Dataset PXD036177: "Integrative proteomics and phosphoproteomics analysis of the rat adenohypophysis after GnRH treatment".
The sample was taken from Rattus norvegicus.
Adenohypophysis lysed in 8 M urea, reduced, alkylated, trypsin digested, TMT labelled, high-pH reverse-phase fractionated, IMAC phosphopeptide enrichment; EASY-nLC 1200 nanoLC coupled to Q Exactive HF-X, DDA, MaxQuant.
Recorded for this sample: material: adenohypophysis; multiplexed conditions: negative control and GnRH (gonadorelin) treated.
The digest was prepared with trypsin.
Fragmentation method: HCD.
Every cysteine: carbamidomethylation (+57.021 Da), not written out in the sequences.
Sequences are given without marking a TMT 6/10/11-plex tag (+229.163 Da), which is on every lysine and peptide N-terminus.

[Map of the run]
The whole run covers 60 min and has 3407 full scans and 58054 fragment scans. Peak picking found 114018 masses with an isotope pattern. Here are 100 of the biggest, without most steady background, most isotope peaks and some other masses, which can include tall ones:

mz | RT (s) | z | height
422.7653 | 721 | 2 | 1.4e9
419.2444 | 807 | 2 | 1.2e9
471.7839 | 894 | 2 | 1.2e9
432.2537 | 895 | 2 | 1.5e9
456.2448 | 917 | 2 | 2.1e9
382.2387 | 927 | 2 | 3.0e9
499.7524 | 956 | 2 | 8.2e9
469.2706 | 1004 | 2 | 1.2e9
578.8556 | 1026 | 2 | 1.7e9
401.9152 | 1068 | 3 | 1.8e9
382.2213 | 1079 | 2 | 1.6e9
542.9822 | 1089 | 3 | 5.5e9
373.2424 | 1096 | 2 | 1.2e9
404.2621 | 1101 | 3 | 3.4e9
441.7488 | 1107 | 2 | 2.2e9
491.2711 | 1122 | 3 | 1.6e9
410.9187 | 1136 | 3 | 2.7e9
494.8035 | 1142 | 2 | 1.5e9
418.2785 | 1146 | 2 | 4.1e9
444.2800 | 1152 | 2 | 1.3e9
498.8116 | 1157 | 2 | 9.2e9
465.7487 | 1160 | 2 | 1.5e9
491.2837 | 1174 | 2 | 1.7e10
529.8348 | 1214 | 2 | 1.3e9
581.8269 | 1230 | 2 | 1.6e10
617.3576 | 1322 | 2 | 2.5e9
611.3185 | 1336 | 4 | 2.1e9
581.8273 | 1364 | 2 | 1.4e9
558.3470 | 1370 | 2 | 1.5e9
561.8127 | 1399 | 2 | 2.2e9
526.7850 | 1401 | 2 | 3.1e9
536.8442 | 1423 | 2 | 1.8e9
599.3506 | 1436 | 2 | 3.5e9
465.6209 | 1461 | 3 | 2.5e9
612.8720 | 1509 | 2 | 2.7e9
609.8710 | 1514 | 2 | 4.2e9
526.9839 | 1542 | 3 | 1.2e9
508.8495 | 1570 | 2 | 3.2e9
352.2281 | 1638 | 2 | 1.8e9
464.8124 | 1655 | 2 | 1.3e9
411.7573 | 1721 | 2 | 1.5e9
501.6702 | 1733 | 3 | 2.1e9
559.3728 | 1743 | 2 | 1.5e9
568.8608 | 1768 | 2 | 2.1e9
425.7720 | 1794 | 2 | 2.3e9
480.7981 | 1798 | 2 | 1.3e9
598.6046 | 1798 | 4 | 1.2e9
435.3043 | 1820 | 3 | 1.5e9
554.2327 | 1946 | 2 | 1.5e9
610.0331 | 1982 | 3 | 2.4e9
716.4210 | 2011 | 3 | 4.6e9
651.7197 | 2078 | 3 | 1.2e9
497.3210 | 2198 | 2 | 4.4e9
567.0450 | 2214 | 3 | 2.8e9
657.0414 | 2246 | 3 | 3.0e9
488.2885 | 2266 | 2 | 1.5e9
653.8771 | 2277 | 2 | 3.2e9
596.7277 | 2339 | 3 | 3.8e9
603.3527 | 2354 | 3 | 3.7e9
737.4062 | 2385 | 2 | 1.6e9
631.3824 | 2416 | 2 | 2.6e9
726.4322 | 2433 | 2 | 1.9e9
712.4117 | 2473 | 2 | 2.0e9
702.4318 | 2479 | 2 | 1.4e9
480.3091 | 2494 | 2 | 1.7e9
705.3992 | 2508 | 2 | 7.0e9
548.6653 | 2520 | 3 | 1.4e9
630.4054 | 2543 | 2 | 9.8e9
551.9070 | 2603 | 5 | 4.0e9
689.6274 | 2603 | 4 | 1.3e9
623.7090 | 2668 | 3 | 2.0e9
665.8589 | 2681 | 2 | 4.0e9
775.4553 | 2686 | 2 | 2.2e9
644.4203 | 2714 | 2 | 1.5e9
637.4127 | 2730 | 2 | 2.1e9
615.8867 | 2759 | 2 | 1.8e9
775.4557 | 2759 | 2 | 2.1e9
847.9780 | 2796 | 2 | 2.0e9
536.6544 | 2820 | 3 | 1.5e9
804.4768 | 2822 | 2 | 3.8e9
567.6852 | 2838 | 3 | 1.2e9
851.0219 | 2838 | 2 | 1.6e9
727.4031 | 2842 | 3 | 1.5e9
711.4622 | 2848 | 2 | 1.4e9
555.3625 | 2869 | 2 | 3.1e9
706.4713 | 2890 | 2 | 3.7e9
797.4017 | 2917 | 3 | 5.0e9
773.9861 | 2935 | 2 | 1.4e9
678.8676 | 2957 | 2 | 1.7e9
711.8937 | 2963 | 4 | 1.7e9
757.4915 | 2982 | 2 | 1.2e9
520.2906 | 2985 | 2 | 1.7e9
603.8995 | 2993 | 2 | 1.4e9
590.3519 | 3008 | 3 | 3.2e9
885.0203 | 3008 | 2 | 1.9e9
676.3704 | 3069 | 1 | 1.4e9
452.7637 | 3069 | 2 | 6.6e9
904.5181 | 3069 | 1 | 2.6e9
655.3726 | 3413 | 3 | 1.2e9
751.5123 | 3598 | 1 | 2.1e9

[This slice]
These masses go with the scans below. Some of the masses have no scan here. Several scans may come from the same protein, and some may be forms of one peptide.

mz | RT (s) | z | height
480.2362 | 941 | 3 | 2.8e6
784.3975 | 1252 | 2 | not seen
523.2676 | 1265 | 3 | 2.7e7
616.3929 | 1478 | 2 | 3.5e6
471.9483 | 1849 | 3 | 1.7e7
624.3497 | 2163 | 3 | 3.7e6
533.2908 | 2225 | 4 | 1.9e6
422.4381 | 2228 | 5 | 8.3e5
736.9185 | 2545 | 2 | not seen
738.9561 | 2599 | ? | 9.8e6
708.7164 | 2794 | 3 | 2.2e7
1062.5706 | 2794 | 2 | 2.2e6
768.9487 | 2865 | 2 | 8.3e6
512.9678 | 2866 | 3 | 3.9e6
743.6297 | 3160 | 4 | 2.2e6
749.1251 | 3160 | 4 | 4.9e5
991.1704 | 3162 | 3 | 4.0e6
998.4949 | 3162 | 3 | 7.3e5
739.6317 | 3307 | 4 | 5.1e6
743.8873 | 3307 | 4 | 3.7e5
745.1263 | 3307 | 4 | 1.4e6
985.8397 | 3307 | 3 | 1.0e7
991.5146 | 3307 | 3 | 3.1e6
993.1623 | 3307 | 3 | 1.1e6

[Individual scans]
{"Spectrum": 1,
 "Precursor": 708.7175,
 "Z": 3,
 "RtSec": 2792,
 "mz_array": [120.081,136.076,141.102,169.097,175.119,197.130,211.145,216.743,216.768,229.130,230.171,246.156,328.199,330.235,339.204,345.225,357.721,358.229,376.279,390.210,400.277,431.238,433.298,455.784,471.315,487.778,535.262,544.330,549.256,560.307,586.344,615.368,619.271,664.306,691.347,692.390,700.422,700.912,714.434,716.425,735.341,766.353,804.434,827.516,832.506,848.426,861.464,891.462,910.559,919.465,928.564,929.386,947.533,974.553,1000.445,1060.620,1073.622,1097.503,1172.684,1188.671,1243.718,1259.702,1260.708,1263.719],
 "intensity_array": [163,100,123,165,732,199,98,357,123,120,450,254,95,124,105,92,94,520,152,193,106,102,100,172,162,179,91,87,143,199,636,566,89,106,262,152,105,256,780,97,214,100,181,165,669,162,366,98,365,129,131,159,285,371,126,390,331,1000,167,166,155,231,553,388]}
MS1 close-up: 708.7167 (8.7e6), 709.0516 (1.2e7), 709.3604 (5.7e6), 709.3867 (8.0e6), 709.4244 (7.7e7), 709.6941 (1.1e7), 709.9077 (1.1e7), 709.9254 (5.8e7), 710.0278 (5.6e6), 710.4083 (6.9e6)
Labelled peaks:
- 175.119: y1
- 390.210: y3
- 619.271: y5
- 766.353: y6
- 1000.445: y8
- 1097.503: y9
- 549.256: y9²⁺
- 544.330: b3
- 615.368: b4
- 714.434: b5
- 827.516: b6
- 928.564: b7
- 910.559: b7-H2O
- 120.081: immonium F
- 136.076: immonium Y
- 230.171: intact tag
Rank 1: VQSAVITVPAYFNDSQR (prob. 99%)
From: Heat shock-related 70 kDa protein 2 (Hspa2, P14659)
Likely also present: QIDQFLVVAR [z=2] - y2 246.156, y3 345.225, b2 471.315, b3 586.344, y7 832.506, b5 861.464, y8 947.533, b6 974.553, y9 1060.620, b7 1073.622, b8 1172.684, b9 1243.718

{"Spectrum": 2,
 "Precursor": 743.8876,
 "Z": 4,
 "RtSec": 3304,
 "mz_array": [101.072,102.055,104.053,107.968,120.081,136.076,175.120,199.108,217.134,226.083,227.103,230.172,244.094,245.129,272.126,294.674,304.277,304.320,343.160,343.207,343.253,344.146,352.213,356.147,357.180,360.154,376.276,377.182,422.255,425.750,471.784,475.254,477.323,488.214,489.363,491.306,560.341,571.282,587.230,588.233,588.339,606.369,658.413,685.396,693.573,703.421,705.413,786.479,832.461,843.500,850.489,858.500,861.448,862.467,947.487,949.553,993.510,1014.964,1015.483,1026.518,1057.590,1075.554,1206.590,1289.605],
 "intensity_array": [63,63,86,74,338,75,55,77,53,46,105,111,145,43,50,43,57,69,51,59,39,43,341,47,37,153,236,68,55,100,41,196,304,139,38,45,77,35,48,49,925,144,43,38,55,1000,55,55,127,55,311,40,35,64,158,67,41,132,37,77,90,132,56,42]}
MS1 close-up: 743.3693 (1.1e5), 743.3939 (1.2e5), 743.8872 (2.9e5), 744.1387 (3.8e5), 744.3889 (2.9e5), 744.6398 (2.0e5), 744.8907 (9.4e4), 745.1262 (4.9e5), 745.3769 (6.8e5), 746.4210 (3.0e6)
Labelled peaks:
- 376.276: y1
- 477.323: y2
- 606.369: y3
- 703.421: y4
- 352.213: y4²⁺
- 850.489: y5
- 425.750: y5²⁺
- 949.553: y6
- 475.254: b2
- 588.339: b3
- 685.396: b4
- 832.461: b5
- 947.487: b6
- 1075.554: b7
- 343.207: y4-H2O²⁺
- 560.341: a3
- 199.108: int(PE-CO)
- 217.134: int(PF-CO)
- 227.103: int(PE)
- 244.094: int(DQ)
- 245.129: int(PF)
- 343.160: int(DLN)
- 344.146: int(IDD)
- 357.180: int(LNE)
- 360.154: int(PFD)
- 488.214: int(PFDQ)
- 101.072: immonium Q
- 102.055: immonium E
- 104.053: immonium M
- 120.081: immonium F
- 230.172: intact tag
Rank 1: NMIPFDQM(+15.99)TIDDLNEVFPETK via the M+1 peak (prob. 85%); or NMIPFDQM(+15.99)TIDDLN(+0.98)EVFPETK (prob. 5%)
From: ATP synthase peripheral stalk subunit d, mitochondrial (Atp5pd, P31399)

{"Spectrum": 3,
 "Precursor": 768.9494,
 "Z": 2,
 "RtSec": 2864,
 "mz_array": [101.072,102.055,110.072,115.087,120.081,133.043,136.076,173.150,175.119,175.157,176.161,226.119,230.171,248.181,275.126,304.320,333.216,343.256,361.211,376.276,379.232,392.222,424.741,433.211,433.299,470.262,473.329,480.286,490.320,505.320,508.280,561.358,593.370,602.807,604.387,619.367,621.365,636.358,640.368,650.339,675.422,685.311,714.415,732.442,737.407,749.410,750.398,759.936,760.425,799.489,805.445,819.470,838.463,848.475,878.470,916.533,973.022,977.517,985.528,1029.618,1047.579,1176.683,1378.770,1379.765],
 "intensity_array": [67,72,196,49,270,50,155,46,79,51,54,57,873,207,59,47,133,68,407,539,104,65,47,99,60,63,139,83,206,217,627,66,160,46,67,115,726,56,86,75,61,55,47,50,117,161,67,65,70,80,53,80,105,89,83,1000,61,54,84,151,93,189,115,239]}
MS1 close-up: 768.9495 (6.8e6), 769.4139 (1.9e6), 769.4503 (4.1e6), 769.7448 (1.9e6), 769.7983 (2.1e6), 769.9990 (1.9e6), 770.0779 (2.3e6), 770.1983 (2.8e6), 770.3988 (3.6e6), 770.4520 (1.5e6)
Labelled peaks:
- 376.276: y1
- 490.320: y2
- 619.367: y3
- 732.442: y4
- 819.470: y5
- 916.533: y6
- 1029.618: y7
- 1176.683: y8
- 361.211: b1
- 508.280: b2
- 621.365: b3
- 805.445: b5
- 1047.579: b7
- 333.216: a1
- 480.286: a2
- 593.370: a3
- 759.936: parent-H2O²⁺
- 102.055: immonium E
- 120.081: immonium F
- 230.171: intact tag
Rank 1: MFLPSLENK (prob. 99%)
From: Exosome complex component 10 (Exosc10, D4A1X2)

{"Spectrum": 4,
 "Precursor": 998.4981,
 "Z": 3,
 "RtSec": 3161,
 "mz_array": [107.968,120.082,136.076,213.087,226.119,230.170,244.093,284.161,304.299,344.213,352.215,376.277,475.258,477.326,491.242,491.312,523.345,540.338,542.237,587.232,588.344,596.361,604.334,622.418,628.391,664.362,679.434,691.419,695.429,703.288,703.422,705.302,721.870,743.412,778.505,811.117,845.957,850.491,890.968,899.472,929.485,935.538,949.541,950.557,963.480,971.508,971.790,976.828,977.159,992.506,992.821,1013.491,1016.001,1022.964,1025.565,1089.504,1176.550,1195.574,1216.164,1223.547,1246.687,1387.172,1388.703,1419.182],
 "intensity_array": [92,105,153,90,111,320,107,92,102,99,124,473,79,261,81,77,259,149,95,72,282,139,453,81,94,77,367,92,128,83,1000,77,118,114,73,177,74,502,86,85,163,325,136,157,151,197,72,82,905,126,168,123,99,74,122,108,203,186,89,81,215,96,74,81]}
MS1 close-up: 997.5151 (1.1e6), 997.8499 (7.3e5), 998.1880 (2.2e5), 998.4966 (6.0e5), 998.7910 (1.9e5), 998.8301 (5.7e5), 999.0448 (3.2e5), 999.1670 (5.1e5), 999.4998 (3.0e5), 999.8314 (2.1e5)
Labelled peaks:
- 376.277: y1
- 477.326: y2
- 703.422: y4
- 352.215: y4²⁺
- 850.491: y5
- 721.870: y10²⁺
- 1016.001: y15²⁺
- 1195.574: y18²⁺
- 344.213: b1
- 491.242: b2
- 604.334: b3
- 963.480: b6
- 540.338: b3-CH4SO
- 977.159: parent-CH4SO³⁺
- 992.821: parent-NH3³⁺
- 120.082: immonium F
- 230.170: intact tag
Rank 1: NM(+15.99)IPFDQMTIDDLNEVFPETK and a sodium ion in place of a proton (+21.982 Da), position not fixed by the fragments (prob. 90%)
From: ATP synthase peripheral stalk subunit d, mitochondrial (Atp5pd, P31399)

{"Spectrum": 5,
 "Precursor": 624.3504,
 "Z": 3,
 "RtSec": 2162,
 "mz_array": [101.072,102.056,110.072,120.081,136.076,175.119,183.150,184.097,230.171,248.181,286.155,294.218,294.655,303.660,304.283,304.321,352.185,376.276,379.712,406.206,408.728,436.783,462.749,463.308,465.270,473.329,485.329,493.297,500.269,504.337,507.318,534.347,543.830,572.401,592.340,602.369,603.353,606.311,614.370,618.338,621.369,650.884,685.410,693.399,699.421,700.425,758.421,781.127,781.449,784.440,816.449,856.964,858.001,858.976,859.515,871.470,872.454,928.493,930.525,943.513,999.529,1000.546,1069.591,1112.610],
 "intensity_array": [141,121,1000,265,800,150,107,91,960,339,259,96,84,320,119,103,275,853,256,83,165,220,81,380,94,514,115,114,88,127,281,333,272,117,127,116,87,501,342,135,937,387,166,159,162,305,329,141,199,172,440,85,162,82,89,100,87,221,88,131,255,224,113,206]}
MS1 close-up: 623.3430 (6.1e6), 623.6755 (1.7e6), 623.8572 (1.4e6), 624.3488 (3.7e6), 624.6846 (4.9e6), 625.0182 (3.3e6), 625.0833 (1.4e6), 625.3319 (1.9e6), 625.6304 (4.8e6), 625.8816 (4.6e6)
Labelled peaks:
- 376.276: y1
- 463.308: y2
- 534.347: y3
- 784.440: y5
- 871.470: y6
- 465.270: y11³⁺
- 606.311: b3
- 816.449: b5
- 462.749: y7-H2O²⁺
- 1069.591: b8-H2O
- 101.072: immonium Q
- 136.076: immonium Y
- 230.171: intact tag
Rank 1: M(+15.99)TQPLIASYSASK (prob. 99%)
From: RNA-directed DNA polymerase (Hsd11b1, Q6TUH9)

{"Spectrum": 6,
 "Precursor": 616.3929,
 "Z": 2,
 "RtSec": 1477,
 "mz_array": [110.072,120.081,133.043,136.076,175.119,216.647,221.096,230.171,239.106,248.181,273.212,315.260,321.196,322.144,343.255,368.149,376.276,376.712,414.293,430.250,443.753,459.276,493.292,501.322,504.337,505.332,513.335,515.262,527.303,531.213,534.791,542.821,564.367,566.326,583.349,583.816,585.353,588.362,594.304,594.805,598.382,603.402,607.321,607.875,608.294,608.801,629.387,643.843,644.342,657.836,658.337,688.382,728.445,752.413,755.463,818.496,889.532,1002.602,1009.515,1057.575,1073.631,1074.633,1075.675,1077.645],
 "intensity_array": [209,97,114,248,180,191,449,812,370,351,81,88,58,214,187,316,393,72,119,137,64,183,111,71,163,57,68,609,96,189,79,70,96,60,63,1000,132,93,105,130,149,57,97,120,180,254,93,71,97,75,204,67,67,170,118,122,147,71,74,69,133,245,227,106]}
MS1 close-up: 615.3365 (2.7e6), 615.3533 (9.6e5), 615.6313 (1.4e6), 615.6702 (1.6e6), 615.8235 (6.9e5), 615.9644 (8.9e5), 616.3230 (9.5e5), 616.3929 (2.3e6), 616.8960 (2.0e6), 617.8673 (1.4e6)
Labelled peaks:
- 376.276: y1
- 504.337: y2
- 603.402: y3
- 818.496: y5
- 889.532: y6
- 343.255: b1
- 414.293: b2
- 501.322: b3
- 629.387: b4
- 728.445: b5
- 315.260: a1
- 607.875: parent-NH3²⁺
- 230.171: intact tag
Rank 1: LASQVQK (prob. 90%)
From: Exosome complex component 10 (Exosc10, D4A1X2)

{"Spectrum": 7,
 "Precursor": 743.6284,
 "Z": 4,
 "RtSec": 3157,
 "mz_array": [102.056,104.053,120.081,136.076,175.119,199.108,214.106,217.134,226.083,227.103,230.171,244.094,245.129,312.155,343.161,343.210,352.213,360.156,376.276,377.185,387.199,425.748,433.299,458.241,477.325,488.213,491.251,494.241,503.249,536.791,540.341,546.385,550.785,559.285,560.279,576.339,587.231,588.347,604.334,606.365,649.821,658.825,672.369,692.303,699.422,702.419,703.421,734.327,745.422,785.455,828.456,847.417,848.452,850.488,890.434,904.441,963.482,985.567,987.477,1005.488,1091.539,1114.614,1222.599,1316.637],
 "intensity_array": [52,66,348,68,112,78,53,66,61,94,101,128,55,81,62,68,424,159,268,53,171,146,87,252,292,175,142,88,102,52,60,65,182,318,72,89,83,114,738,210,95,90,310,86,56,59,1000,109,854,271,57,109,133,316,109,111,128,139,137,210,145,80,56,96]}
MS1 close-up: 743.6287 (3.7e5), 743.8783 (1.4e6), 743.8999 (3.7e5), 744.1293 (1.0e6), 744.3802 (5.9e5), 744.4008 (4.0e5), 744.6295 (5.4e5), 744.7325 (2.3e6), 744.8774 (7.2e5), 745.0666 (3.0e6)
Relative to scan 4, the neutral mass is about 21.99 Da lighter. The peaks in common include that scan's b2, b3, b6, y1, y2, y4, y4²⁺ and y5.
Labelled peaks:
- 376.276: y1
- 477.325: y2
- 606.365: y3
- 703.421: y4
- 352.213: y4²⁺
- 850.488: y5
- 425.748: y5²⁺
- 491.251: b2
- 604.334: b3
- 848.452: b5
- 963.482: b6
- 1091.539: b7
- 343.210: y4-H2O²⁺
- 576.339: a3
- 199.108: int(PE-CO)
- 217.134: int(PF-CO)
- 227.103: int(PE)
- 244.094: int(DQ)
- 245.129: int(PF)
- 343.161: int(DLN)
- 360.156: int(PFD)
- 488.213: int(PFDQ)
- 102.056: immonium E
- 104.053: immonium M
- 120.081: immonium F
- 230.171: intact tag
Rank 1: NM(+15.99)IPFDQMTIDDLNEVFPETK (prob. 99%)
From: ATP synthase peripheral stalk subunit d, mitochondrial (Atp5pd, P31399)

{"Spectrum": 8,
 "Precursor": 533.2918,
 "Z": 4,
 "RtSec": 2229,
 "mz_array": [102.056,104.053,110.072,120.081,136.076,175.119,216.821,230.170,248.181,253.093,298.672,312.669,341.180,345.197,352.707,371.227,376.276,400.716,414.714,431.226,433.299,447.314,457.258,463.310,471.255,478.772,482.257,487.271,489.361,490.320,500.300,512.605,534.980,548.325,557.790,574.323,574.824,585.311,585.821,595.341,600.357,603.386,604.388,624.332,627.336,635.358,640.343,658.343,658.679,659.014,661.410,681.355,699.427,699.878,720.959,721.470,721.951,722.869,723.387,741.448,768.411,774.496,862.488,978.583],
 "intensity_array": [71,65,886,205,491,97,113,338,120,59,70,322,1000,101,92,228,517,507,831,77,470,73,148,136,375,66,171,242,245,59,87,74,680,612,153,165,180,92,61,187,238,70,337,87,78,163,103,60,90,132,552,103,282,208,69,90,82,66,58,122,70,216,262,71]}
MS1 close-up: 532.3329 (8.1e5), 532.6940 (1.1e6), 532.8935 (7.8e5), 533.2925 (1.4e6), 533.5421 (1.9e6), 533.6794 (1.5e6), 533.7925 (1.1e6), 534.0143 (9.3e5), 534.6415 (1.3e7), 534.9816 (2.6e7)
Labelled peaks:
- 376.276: y1
- 447.314: y2
- 585.821: y8²⁺
- 635.358: y9²⁺
- 699.878: y10²⁺
- 768.411: y11²⁺
- 512.605: y11³⁺
- 345.197: b1
- 482.257: b2
- 595.341: b3
- 431.226: b5²⁺
- 102.056: immonium E
- 110.072: immonium H
- 230.170: intact tag
Rank 1: DHLHEVLLCSDLAK with a sodium ion in place of a proton (+21.982 Da) (unlocalised) (prob. 90%)
From: MICOS complex subunit Mic25 (Chchd6, D4A7N1)

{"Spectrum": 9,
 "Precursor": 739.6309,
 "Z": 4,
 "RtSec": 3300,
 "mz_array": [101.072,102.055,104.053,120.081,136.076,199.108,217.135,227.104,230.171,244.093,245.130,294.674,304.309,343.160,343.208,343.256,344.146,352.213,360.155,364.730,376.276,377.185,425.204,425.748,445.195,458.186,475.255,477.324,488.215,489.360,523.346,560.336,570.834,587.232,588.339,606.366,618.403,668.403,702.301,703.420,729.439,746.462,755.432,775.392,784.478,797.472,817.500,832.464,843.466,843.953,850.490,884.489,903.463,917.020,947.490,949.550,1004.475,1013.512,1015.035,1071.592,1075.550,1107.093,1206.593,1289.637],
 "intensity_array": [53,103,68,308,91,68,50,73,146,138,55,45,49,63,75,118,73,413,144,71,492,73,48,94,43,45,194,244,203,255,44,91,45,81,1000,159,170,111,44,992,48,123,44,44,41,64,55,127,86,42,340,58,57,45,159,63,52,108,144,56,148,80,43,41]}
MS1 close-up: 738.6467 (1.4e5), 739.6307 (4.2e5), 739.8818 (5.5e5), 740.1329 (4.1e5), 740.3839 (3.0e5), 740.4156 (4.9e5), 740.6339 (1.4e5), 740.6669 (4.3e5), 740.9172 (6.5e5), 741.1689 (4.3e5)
Compared with scan 7, this peptide measures about 15.99 Da lighter. The peaks in common include scan 7's y1, y2, y3, y4, y4²⁺, y5 and y5²⁺. Shifted by that mass: that scan's b2 to 475.255, b3 to 588.339, b5 to 832.464, b6 to 947.490, b7 to 1075.550.
Labelled peaks:
- 376.276: y1
- 477.324: y2
- 606.366: y3
- 703.420: y4
- 352.213: y4²⁺
- 850.490: y5
- 425.748: y5²⁺
- 949.550: y6
- 475.255: b2
- 588.339: b3
- 832.464: b5
- 947.490: b6
- 1075.550: b7
- 1206.593: b8
- 343.208: y4-H2O²⁺
- 1289.637: b9-H2O
- 199.108: int(PE-CO)
- 217.135: int(PF-CO)
- 227.104: int(PE)
- 244.093: int(DQ)
- 245.130: int(PF)
- 343.160: int(DLN)
- 344.146: int(IDD)
- 360.155: int(PFD)
- 445.195: int(TIDD)
- 458.186: int(DDLN)
- 488.215: int(PFDQ)
- 101.072: immonium Q
- 102.055: immonium E
- 104.053: immonium M
- 120.081: immonium F
- 230.171: intact tag
Rank 1: NMIPFDQMTIDDLNEVFPETK (prob. 99%)
From: ATP synthase peripheral stalk subunit d, mitochondrial (Atp5pd, P31399)

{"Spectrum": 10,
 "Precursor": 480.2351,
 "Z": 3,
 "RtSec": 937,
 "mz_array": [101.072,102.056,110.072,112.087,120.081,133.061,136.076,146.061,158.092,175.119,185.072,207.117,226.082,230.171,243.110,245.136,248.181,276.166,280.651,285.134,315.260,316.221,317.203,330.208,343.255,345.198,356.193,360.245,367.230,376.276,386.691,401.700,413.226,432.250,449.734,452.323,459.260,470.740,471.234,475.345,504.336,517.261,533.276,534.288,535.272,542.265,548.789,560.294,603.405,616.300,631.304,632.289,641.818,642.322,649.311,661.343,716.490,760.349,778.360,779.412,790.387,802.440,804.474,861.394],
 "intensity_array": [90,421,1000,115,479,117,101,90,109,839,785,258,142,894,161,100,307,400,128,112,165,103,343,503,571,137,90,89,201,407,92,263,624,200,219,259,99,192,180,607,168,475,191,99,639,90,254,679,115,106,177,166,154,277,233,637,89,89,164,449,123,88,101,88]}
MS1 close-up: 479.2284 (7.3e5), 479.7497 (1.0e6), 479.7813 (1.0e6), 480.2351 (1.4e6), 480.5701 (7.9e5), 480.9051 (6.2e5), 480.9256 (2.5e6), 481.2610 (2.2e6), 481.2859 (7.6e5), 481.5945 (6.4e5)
Labelled peaks:
- 175.119: y1
- 276.166: y2
- 413.226: y3
- 207.117: y3²⁺
- 560.294: y4
- 280.651: y4²⁺
- 661.343: y5
- 790.387: y6
- 317.203: b1
- 535.272: b2
- 649.311: b3
- 778.360: b4
- 158.092: y1-NH3
- 386.691: y6-H2O²⁺
- 517.261: b2-H2O
- 631.304: b3-H2O
- 632.289: b3-NH3
- 760.349: b4-H2O
- 861.394: b5-H2O
- 285.134: int(FH)
- 102.056: immonium E
- 110.072: immonium H
- 112.087: immonium R-NH3
- 120.081: immonium F
- 230.171: intact tag
Rank 1: SW(+31.99)NETFHTR (prob. 90%)
From: ATP synthase peripheral stalk subunit d, mitochondrial (Atp5pd, P31399)

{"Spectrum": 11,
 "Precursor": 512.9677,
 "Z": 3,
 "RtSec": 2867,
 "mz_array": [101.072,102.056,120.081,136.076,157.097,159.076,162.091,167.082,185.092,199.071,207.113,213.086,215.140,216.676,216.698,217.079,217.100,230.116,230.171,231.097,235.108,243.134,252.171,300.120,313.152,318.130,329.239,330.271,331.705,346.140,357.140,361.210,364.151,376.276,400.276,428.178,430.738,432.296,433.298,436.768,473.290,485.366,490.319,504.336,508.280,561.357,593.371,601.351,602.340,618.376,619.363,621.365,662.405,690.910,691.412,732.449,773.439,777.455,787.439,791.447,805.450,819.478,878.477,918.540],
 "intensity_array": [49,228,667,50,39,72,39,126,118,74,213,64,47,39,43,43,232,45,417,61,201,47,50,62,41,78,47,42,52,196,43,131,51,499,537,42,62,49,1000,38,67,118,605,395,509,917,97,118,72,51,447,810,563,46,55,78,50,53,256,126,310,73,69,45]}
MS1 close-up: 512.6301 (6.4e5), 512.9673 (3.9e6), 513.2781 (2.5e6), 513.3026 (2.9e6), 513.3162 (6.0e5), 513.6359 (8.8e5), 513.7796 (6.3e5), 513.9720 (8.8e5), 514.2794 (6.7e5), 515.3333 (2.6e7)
Same neutral mass as scan 3, in a different charge state and at about the same time. Recurring here: that scan's b2, b3, b5, y1, y2, y3, y4 and y5.
Labelled peaks:
- 376.276: y1
- 490.319: y2
- 619.363: y3
- 732.449: y4
- 819.478: y5
- 361.210: b1
- 508.280: b2
- 621.365: b3
- 805.450: b5
- 918.540: b6
- 473.290: y2-NH3
- 601.351: y3-H2O
- 602.340: y3-NH3
- 787.439: b5-H2O
- 593.371: a3
- 777.455: a5
- 157.097: int(PS-CO)
- 167.082: int(PS-H2O)
- 185.092: int(PS)
- 215.140: int(LE-CO)
- 243.134: int(LE)
- 102.056: immonium E
- 120.081: immonium F
- 230.171: intact tag
Rank 1: MFLPSLENK (prob. 99%)
From: Exosome complex component 10 (Exosc10, D4A1X2)

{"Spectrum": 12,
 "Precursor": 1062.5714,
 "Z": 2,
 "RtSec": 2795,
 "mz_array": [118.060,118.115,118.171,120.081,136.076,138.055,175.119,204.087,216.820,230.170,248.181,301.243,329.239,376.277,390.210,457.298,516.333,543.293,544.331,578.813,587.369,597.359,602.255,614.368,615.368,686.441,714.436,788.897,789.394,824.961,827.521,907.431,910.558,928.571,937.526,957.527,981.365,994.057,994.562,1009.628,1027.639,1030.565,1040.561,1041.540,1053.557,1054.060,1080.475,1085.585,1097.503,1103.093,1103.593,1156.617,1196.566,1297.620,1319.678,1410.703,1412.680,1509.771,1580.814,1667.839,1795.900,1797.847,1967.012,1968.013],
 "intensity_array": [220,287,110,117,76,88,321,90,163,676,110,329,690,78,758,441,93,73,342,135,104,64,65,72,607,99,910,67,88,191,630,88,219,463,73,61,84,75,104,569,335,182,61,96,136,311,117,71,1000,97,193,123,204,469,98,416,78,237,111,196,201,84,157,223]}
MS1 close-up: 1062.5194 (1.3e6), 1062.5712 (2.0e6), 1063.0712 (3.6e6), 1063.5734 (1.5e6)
Same neutral mass as scan 1, at another charge and at about the same time. Recurring here: that scan's b3, b4, b5, b6, b7, y1, y3 and y9.
Labelled peaks:
- 175.119: y1
- 390.210: y3
- 1097.503: y9
- 1196.566: y10
- 1297.620: y11
- 1410.703: y12
- 1509.771: y13
- 1580.814: y14
- 1667.839: y15
- 1795.900: y16
- 329.239: b1
- 457.298: b2
- 544.331: b3
- 615.368: b4
- 714.436: b5
- 827.521: b6
- 928.571: b7
- 1027.639: b8
- 602.255: y5-NH3
- 1080.475: y9-NH3
- 597.359: b4-H2O
- 910.558: b7-H2O
- 1009.628: b8-H2O
- 301.243: a1
- 516.333: a3
- 587.369: a4
- 686.441: a5
- 1053.557: parent-H2O²⁺
- 1054.060: parent-NH3²⁺
- 120.081: immonium F
- 136.076: immonium Y
- 230.170: intact tag
Rank 1: VQSAVITVPAYFNDSQR (prob. 99%)
From: Heat shock-related 70 kDa protein 2 (Hspa2, P14659)

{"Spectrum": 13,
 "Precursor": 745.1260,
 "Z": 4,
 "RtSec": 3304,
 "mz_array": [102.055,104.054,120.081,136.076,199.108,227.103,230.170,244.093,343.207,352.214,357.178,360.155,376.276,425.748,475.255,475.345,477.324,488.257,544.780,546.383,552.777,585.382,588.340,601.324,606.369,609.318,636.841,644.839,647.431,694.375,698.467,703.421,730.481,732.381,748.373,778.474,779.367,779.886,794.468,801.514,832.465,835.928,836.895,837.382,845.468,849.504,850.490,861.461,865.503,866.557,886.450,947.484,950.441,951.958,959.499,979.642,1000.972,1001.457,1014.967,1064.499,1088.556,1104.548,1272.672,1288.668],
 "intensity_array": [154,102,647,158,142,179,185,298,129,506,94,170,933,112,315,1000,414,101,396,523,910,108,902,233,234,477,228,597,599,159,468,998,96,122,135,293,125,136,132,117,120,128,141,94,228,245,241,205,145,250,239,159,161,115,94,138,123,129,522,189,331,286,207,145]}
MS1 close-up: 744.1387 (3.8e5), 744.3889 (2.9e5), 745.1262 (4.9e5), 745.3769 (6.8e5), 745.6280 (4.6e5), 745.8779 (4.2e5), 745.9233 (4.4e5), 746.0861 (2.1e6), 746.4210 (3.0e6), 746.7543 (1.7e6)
Against scan 4, the neutral mass is about 16.00 Da lighter. Recurring here: scan 4's y1, y2, y4, y4²⁺ and y5. Shifted by that mass: that scan's b2 to 475.255, b3 to 588.340, b6 to 947.484.
Labelled peaks:
- 376.276: y1
- 477.324: y2
- 606.369: y3
- 703.421: y4
- 352.214: y4²⁺
- 850.490: y5
- 425.748: y5²⁺
- 835.928: y12²⁺
- 886.450: y13²⁺
- 475.255: b2
- 588.340: b3
- 832.465: b5
- 947.484: b6
- 343.207: y4-H2O²⁺
- 357.178: int(LNE)
- 360.155: int(PFD)
- 102.055: immonium E
- 104.054: immonium M
- 120.081: immonium F
- 230.170: intact tag
Rank 1: NMIPFDQMTIDDLNEVFPETK and a sodium ion in place of a proton (+21.982 Da), position not fixed by the fragments (prob. 90%)
From: ATP synthase peripheral stalk subunit d, mitochondrial (Atp5pd, P31399)

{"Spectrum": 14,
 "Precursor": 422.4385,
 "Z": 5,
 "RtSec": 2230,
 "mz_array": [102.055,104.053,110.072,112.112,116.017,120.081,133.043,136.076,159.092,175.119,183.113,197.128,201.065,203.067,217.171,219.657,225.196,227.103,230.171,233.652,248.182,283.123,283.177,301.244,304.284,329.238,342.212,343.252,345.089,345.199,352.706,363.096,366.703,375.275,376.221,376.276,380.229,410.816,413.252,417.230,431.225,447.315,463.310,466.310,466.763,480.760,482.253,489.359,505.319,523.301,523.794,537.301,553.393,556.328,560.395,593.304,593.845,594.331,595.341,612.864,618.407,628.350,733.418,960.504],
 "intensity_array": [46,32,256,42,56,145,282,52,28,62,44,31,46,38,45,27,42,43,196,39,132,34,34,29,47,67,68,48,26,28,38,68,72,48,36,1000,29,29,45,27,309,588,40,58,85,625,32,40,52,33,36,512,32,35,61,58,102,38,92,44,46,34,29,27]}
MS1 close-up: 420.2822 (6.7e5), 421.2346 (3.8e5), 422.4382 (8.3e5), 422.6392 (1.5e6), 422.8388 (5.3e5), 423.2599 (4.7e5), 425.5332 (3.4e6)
Compared with scan 8, the neutral mass is about 21.98 Da lighter. Recurring here: that scan's b1, b2, b3, b5²⁺, y1 and y2.
Labelled peaks:
- 376.276: y1
- 447.315: y2
- 560.395: y3
- 345.199: b1
- 482.253: b2
- 595.341: b3
- 366.703: b4²⁺
- 431.225: b5²⁺
- 960.504: b6
- 480.760: b6²⁺
- 537.301: b7²⁺
- 593.845: b8²⁺
- 203.067: int(SD)
- 345.089: int(CSD-H2O)
- 363.096: int(CSD)
- 102.055: immonium E
- 110.072: immonium H
- 133.043: immonium C(cam)
- 230.171: intact tag
Rank 1: DHLHEVLLCSDLAK (prob. 99%)
From: MICOS complex subunit Mic25 (Chchd6, D4A7N1)

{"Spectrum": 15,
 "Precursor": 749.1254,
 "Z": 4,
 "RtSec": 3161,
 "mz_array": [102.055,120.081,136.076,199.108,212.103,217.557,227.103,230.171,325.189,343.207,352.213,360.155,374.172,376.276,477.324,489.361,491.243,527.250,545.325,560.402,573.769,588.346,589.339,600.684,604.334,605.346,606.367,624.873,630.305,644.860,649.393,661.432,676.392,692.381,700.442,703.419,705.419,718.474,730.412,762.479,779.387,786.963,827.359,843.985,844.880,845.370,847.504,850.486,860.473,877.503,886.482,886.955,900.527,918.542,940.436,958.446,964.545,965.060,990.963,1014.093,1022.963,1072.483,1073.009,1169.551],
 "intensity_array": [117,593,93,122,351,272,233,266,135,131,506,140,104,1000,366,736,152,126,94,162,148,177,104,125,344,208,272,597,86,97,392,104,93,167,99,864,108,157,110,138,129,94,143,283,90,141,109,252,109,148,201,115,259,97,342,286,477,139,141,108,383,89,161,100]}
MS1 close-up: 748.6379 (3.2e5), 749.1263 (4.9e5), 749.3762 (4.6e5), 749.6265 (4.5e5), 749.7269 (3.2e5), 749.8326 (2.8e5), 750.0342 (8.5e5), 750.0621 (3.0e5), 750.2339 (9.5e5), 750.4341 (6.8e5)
Labelled peaks:
- 376.276: y1
- 477.324: y2
- 606.367: y3
- 703.419: y4
- 352.213: y4²⁺
- 850.486: y5
- 779.387: y11²⁺
- 604.334: b3
- 589.339: y3-NH3
- 343.207: y4-H2O²⁺
- 644.860: y9-NH3²⁺
- 360.155: int(PFD)
- 374.172: int(FPE)
- 102.055: immonium E
- 120.081: immonium F
- 230.171: intact tag
Rank 1: NM(+15.99)IPFDQMTIDDLNEVFPETK plus a sodium ion in place of a proton (+21.982 Da), site not determined (prob. 40%)
From: ATP synthase peripheral stalk subunit d, mitochondrial (Atp5pd, P31399), if the peptide is right

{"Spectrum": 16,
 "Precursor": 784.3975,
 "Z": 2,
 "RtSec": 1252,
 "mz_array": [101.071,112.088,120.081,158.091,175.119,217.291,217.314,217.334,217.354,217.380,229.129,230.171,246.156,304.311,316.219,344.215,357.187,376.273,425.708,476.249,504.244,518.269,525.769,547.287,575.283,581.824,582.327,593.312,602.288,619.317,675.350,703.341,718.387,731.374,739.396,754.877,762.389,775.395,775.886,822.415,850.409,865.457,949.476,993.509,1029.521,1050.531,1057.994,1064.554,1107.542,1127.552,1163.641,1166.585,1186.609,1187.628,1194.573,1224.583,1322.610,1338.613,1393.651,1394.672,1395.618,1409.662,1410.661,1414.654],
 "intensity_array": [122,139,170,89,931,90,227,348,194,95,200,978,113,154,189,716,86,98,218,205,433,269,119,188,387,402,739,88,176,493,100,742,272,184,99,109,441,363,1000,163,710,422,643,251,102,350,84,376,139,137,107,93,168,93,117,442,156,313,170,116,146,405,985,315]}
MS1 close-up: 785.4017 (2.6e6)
Labelled peaks:
- 175.119: y1
- 246.156: y2
- 518.269: y5
- 619.317: y6
- 718.387: y7
- 865.457: y8
- 993.509: y9
- 1064.554: y10
- 1224.583: y11
- 344.215: b1
- 504.244: b2
- 575.283: b3
- 703.341: b4
- 850.409: b5
- 949.476: b6
- 1050.531: b7
- 1107.542: b8
- 1194.573: b9
- 1393.651: b11
- 158.091: y1-NH3
- 229.129: y2-NH3
- 357.187: y3-NH3
- 602.288: y6-NH3
- 316.219: a1
- 476.249: a2
- 547.287: a3
- 675.350: a4
- 822.415: a5
- 1166.585: a9
- 775.395: parent-H2O²⁺
- 775.886: parent-NH3²⁺
- 101.071: immonium Q
- 112.088: immonium R-NH3
- 120.081: immonium F
- 230.171: intact tag
Rank 1: NCAQFVTGSQAR (prob. 99%)
From: ATP synthase peripheral stalk subunit d, mitochondrial (Atp5pd, P31399)

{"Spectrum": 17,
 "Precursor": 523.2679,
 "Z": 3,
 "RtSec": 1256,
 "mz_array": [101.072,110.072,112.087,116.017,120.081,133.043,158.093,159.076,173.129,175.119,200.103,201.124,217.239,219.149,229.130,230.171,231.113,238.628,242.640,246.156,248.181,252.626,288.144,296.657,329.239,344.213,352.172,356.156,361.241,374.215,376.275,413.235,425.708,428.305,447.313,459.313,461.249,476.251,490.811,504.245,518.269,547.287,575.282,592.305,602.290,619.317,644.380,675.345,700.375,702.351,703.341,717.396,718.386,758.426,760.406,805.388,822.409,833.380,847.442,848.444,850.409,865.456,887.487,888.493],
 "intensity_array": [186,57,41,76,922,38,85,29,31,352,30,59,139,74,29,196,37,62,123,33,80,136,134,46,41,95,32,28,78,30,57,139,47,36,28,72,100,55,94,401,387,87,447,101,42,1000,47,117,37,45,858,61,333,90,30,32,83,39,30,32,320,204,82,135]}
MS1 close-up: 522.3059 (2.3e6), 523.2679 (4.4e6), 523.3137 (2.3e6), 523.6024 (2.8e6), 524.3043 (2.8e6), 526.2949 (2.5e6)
Same neutral mass as scan 16, in a different charge state and at about the same time. The peaks in common include that scan's b4, b5, y1, y2, y5, y6, y7 and y8.
Labelled peaks:
- 175.119: y1
- 246.156: y2
- 374.215: y3
- 461.249: y4
- 518.269: y5
- 619.317: y6
- 718.386: y7
- 865.456: y8
- 344.213: b1
- 504.245: b2
- 575.282: b3
- 703.341: b4
- 850.409: b5
- 158.093: y1-NH3
- 229.130: y2-NH3
- 602.290: y6-NH3
- 700.375: y7-H2O
- 847.442: y8-H2O
- 833.380: b5-NH3
- 476.251: a2
- 547.287: a3
- 675.345: a4
- 822.409: a5
- 159.076: int(TG)
- 173.129: int(VT-CO)
- 200.103: int(AQ)
- 201.124: int(VT)
- 101.072: immonium Q
- 112.087: immonium R-NH3
- 120.081: immonium F
- 133.043: immonium C(cam)
- 230.171: intact tag
- 848.444: y8-H2O iso1
Rank 1: NCAQFVTGSQAR (prob. 99%)
From: ATP synthase peripheral stalk subunit d, mitochondrial (Atp5pd, P31399)

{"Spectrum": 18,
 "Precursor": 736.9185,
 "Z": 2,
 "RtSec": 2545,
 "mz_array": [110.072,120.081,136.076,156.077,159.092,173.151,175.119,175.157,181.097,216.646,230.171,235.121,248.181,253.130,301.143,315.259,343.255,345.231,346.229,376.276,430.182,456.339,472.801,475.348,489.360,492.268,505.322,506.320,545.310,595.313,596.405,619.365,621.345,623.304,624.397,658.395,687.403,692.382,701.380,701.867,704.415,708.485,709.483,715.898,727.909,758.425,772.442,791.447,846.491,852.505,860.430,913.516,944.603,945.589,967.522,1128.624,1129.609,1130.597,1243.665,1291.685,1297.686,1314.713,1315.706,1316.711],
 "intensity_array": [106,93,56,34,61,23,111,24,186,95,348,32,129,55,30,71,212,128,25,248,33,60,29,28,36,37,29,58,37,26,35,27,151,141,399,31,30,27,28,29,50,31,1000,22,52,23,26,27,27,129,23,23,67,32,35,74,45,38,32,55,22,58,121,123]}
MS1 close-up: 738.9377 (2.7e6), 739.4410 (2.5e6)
Labelled peaks:
- 376.276: y1
- 489.360: y2
- 852.505: y5
- 967.522: y6
- 1130.597: y7
- 343.255: b1
- 506.320: b2
- 621.345: b3
- 692.382: b4
- 315.259: a1
- 136.076: immonium Y
- 230.171: intact tag
Rank 1: LYDAYELK (prob. 35%); or DSLINLQN(+0.98)GIR (prob. 20%)
From: Annexin A5 (Anxa5, P14668), if the peptide is right

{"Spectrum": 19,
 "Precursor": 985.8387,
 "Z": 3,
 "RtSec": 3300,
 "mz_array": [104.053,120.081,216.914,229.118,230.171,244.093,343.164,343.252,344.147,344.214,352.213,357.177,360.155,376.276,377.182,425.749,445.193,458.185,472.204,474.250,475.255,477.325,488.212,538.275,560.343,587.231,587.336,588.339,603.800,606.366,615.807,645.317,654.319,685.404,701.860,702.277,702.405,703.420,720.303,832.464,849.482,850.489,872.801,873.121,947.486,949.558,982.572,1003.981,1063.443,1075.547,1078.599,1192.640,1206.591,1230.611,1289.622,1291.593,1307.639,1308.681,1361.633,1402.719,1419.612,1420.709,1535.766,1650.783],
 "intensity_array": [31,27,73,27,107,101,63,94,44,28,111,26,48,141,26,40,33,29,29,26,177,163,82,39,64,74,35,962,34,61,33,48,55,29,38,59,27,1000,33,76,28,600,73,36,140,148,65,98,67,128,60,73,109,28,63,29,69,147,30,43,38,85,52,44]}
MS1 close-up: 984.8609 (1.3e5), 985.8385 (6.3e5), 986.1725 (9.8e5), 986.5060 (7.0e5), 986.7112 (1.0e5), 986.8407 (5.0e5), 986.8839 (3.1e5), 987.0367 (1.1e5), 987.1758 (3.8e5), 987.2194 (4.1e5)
The same neutral mass as scan 9, at another charge and at about the same time. Shared peaks include that scan's y1, y2, y3, y4, y4²⁺, y5, y5²⁺ and y6.
Labelled peaks:
- 376.276: y1
- 477.325: y2
- 606.366: y3
- 703.420: y4
- 352.213: y4²⁺
- 850.489: y5
- 425.749: y5²⁺
- 949.558: y6
- 1078.599: y7
- 1192.640: y8
- 344.214: b1
- 475.255: b2
- 588.339: b3
- 832.464: b5
- 947.486: b6
- 1075.547: b7
- 1206.591: b8
- 1307.639: b9
- 1420.709: b10
- 1535.766: b11
- 1650.783: b12
- 1289.622: b9-H2O
- 1402.719: b10-H2O
- 560.343: a3
- 229.118: int(ID)
- 244.093: int(DQ)
- 343.164: int(DLN)
- 344.147: int(IDD)
- 357.177: int(LNE)
- 360.155: int(PFD)
- 445.193: int(TIDD)
- 472.204: int(DLNE)
- 488.212: int(PFDQ)
- 720.303: int(PFDQMT)
- 104.053: immonium M
- 120.081: immonium F
- 230.171: intact tag
Rank 1: NMIPFDQMTIDDLNEVFPETK (prob. 99%)
From: ATP synthase peripheral stalk subunit d, mitochondrial (Atp5pd, P31399)

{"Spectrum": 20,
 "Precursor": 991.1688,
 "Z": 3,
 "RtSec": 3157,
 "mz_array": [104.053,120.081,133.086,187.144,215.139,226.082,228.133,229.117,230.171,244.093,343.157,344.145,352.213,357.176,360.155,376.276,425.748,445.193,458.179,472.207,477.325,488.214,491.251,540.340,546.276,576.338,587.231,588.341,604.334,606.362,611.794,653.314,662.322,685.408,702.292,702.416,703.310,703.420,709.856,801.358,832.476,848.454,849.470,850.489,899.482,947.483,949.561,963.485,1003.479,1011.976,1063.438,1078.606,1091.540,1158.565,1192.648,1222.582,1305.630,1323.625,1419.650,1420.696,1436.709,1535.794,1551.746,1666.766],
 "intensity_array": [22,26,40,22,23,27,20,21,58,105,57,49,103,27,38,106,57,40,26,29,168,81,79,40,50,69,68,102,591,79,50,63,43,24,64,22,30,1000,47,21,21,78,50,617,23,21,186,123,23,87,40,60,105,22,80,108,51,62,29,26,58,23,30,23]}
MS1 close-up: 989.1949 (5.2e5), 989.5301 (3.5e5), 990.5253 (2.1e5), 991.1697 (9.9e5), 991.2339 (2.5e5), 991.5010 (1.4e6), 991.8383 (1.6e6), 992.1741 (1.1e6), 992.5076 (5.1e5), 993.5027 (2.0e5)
The same neutral mass as scan 7, at another charge and at about the same time. Shared peaks include scan 7's b7, y1, y2, y3, y4, y4²⁺, y5 and y5²⁺.
Labelled peaks:
- 376.276: y1
- 477.325: y2
- 606.362: y3
- 703.420: y4
- 352.213: y4²⁺
- 850.489: y5
- 425.748: y5²⁺
- 949.561: y6
- 1078.606: y7
- 1192.648: y8
- 1535.794: y11
- 491.251: b2
- 604.334: b3
- 848.454: b5
- 963.485: b6
- 1091.540: b7
- 1222.582: b8
- 1323.625: b9
- 1436.709: b10
- 1551.746: b11
- 1666.766: b12
- 685.408: y4-H2O
- 832.476: y5-H2O
- 899.482: b6-CH4SO
- 1305.630: b9-H2O
- 576.338: a3
- 187.144: int(TI-CO)
- 215.139: int(TI)
- 228.133: int(LN)
- 229.117: int(ID)
- 244.093: int(DQ)
- 344.145: int(IDD)
- 357.176: int(LNE)
- 360.155: int(PFD)
- 445.193: int(TIDD)
- 472.207: int(DLNE)
- 488.214: int(PFDQ)
- 104.053: immonium M
- 120.081: immonium F
- 230.171: intact tag
Rank 1: NM(+15.99)IPFDQMTIDDLNEVFPETK (prob. 99%)
From: ATP synthase peripheral stalk subunit d, mitochondrial (Atp5pd, P31399)

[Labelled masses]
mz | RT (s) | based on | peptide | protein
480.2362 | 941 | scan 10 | SW(+31.99)NETFHTR | Atp5pd
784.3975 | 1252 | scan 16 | NCAQFVTGSQAR | Atp5pd
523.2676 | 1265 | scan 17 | NCAQFVTGSQAR | Atp5pd
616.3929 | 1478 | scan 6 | LASQVQK | Exosc10
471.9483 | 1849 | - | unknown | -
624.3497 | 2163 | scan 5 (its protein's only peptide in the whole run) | M(+15.99)TQPLIASYSASK | Hsd11b1 (rests on one peptide)
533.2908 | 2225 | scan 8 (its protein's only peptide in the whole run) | DHLHEVLLCSDLAK plus a sodium ion in place of a proton (+21.982 Da), site not determined | Chchd6 (rests on one peptide)
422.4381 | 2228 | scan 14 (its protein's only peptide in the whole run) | DHLHEVLLCSDLAK | Chchd6 (rests on one peptide)
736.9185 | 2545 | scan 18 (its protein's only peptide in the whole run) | LYDAYELK (only a guess) | Anxa5, if the peptide is right (rests on one peptide)
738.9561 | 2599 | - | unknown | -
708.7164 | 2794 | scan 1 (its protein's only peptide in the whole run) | VQSAVITVPAYFNDSQR | Hspa2 (rests on one peptide)
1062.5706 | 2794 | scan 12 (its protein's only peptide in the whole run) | VQSAVITVPAYFNDSQR | Hspa2 (rests on one peptide)
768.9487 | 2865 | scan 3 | MFLPSLENK | Exosc10
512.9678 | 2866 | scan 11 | MFLPSLENK | Exosc10
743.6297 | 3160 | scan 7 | NM(+15.99)IPFDQMTIDDLNEVFPETK | Atp5pd
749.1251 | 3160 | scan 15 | NM(+15.99)IPFDQMTIDDLNEVFPETK and a sodium ion in place of a proton (+21.982 Da), position not fixed by the fragments (only a guess) | Atp5pd, if the peptide is right
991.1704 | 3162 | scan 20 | NM(+15.99)IPFDQMTIDDLNEVFPETK | Atp5pd
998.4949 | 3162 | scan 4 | NM(+15.99)IPFDQMTIDDLNEVFPETK and a sodium ion in place of a proton (+21.982 Da), position not fixed by the fragments | Atp5pd
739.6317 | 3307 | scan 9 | NMIPFDQMTIDDLNEVFPETK | Atp5pd
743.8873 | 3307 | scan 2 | NMIPFDQM(+15.99)TIDDLNEVFPETK via the M+1 peak | Atp5pd
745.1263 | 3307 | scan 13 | NMIPFDQMTIDDLNEVFPETK with a sodium ion in place of a proton (+21.982 Da); the site is not settled | Atp5pd
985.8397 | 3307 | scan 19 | NMIPFDQMTIDDLNEVFPETK | Atp5pd
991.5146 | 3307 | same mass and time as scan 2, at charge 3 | NMIPFDQM(+15.99)TIDDLNEVFPETK via the M+1 peak | Atp5pd
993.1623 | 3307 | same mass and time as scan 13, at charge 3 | NMIPFDQMTIDDLNEVFPETK plus a sodium ion in place of a proton (+21.982 Da), site not determined | Atp5pd

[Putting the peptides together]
- Scans 2, 4, 7, 9, 10, 13, 16, 17, 19 and 20: 3 peptides of ATP synthase peripheral stalk subunit d, mitochondrial (Atp5pd, P31399). These scans cover residues 33-41, 100-111 and 124-144 of its 161 residues. Scan 15 may belong here too.
- Scans 3, 6 and 11: 2 peptides of Exosome complex component 10 (Exosc10, D4A1X2). These scans cover residues 694-702 and 726-732 of its 885 residues.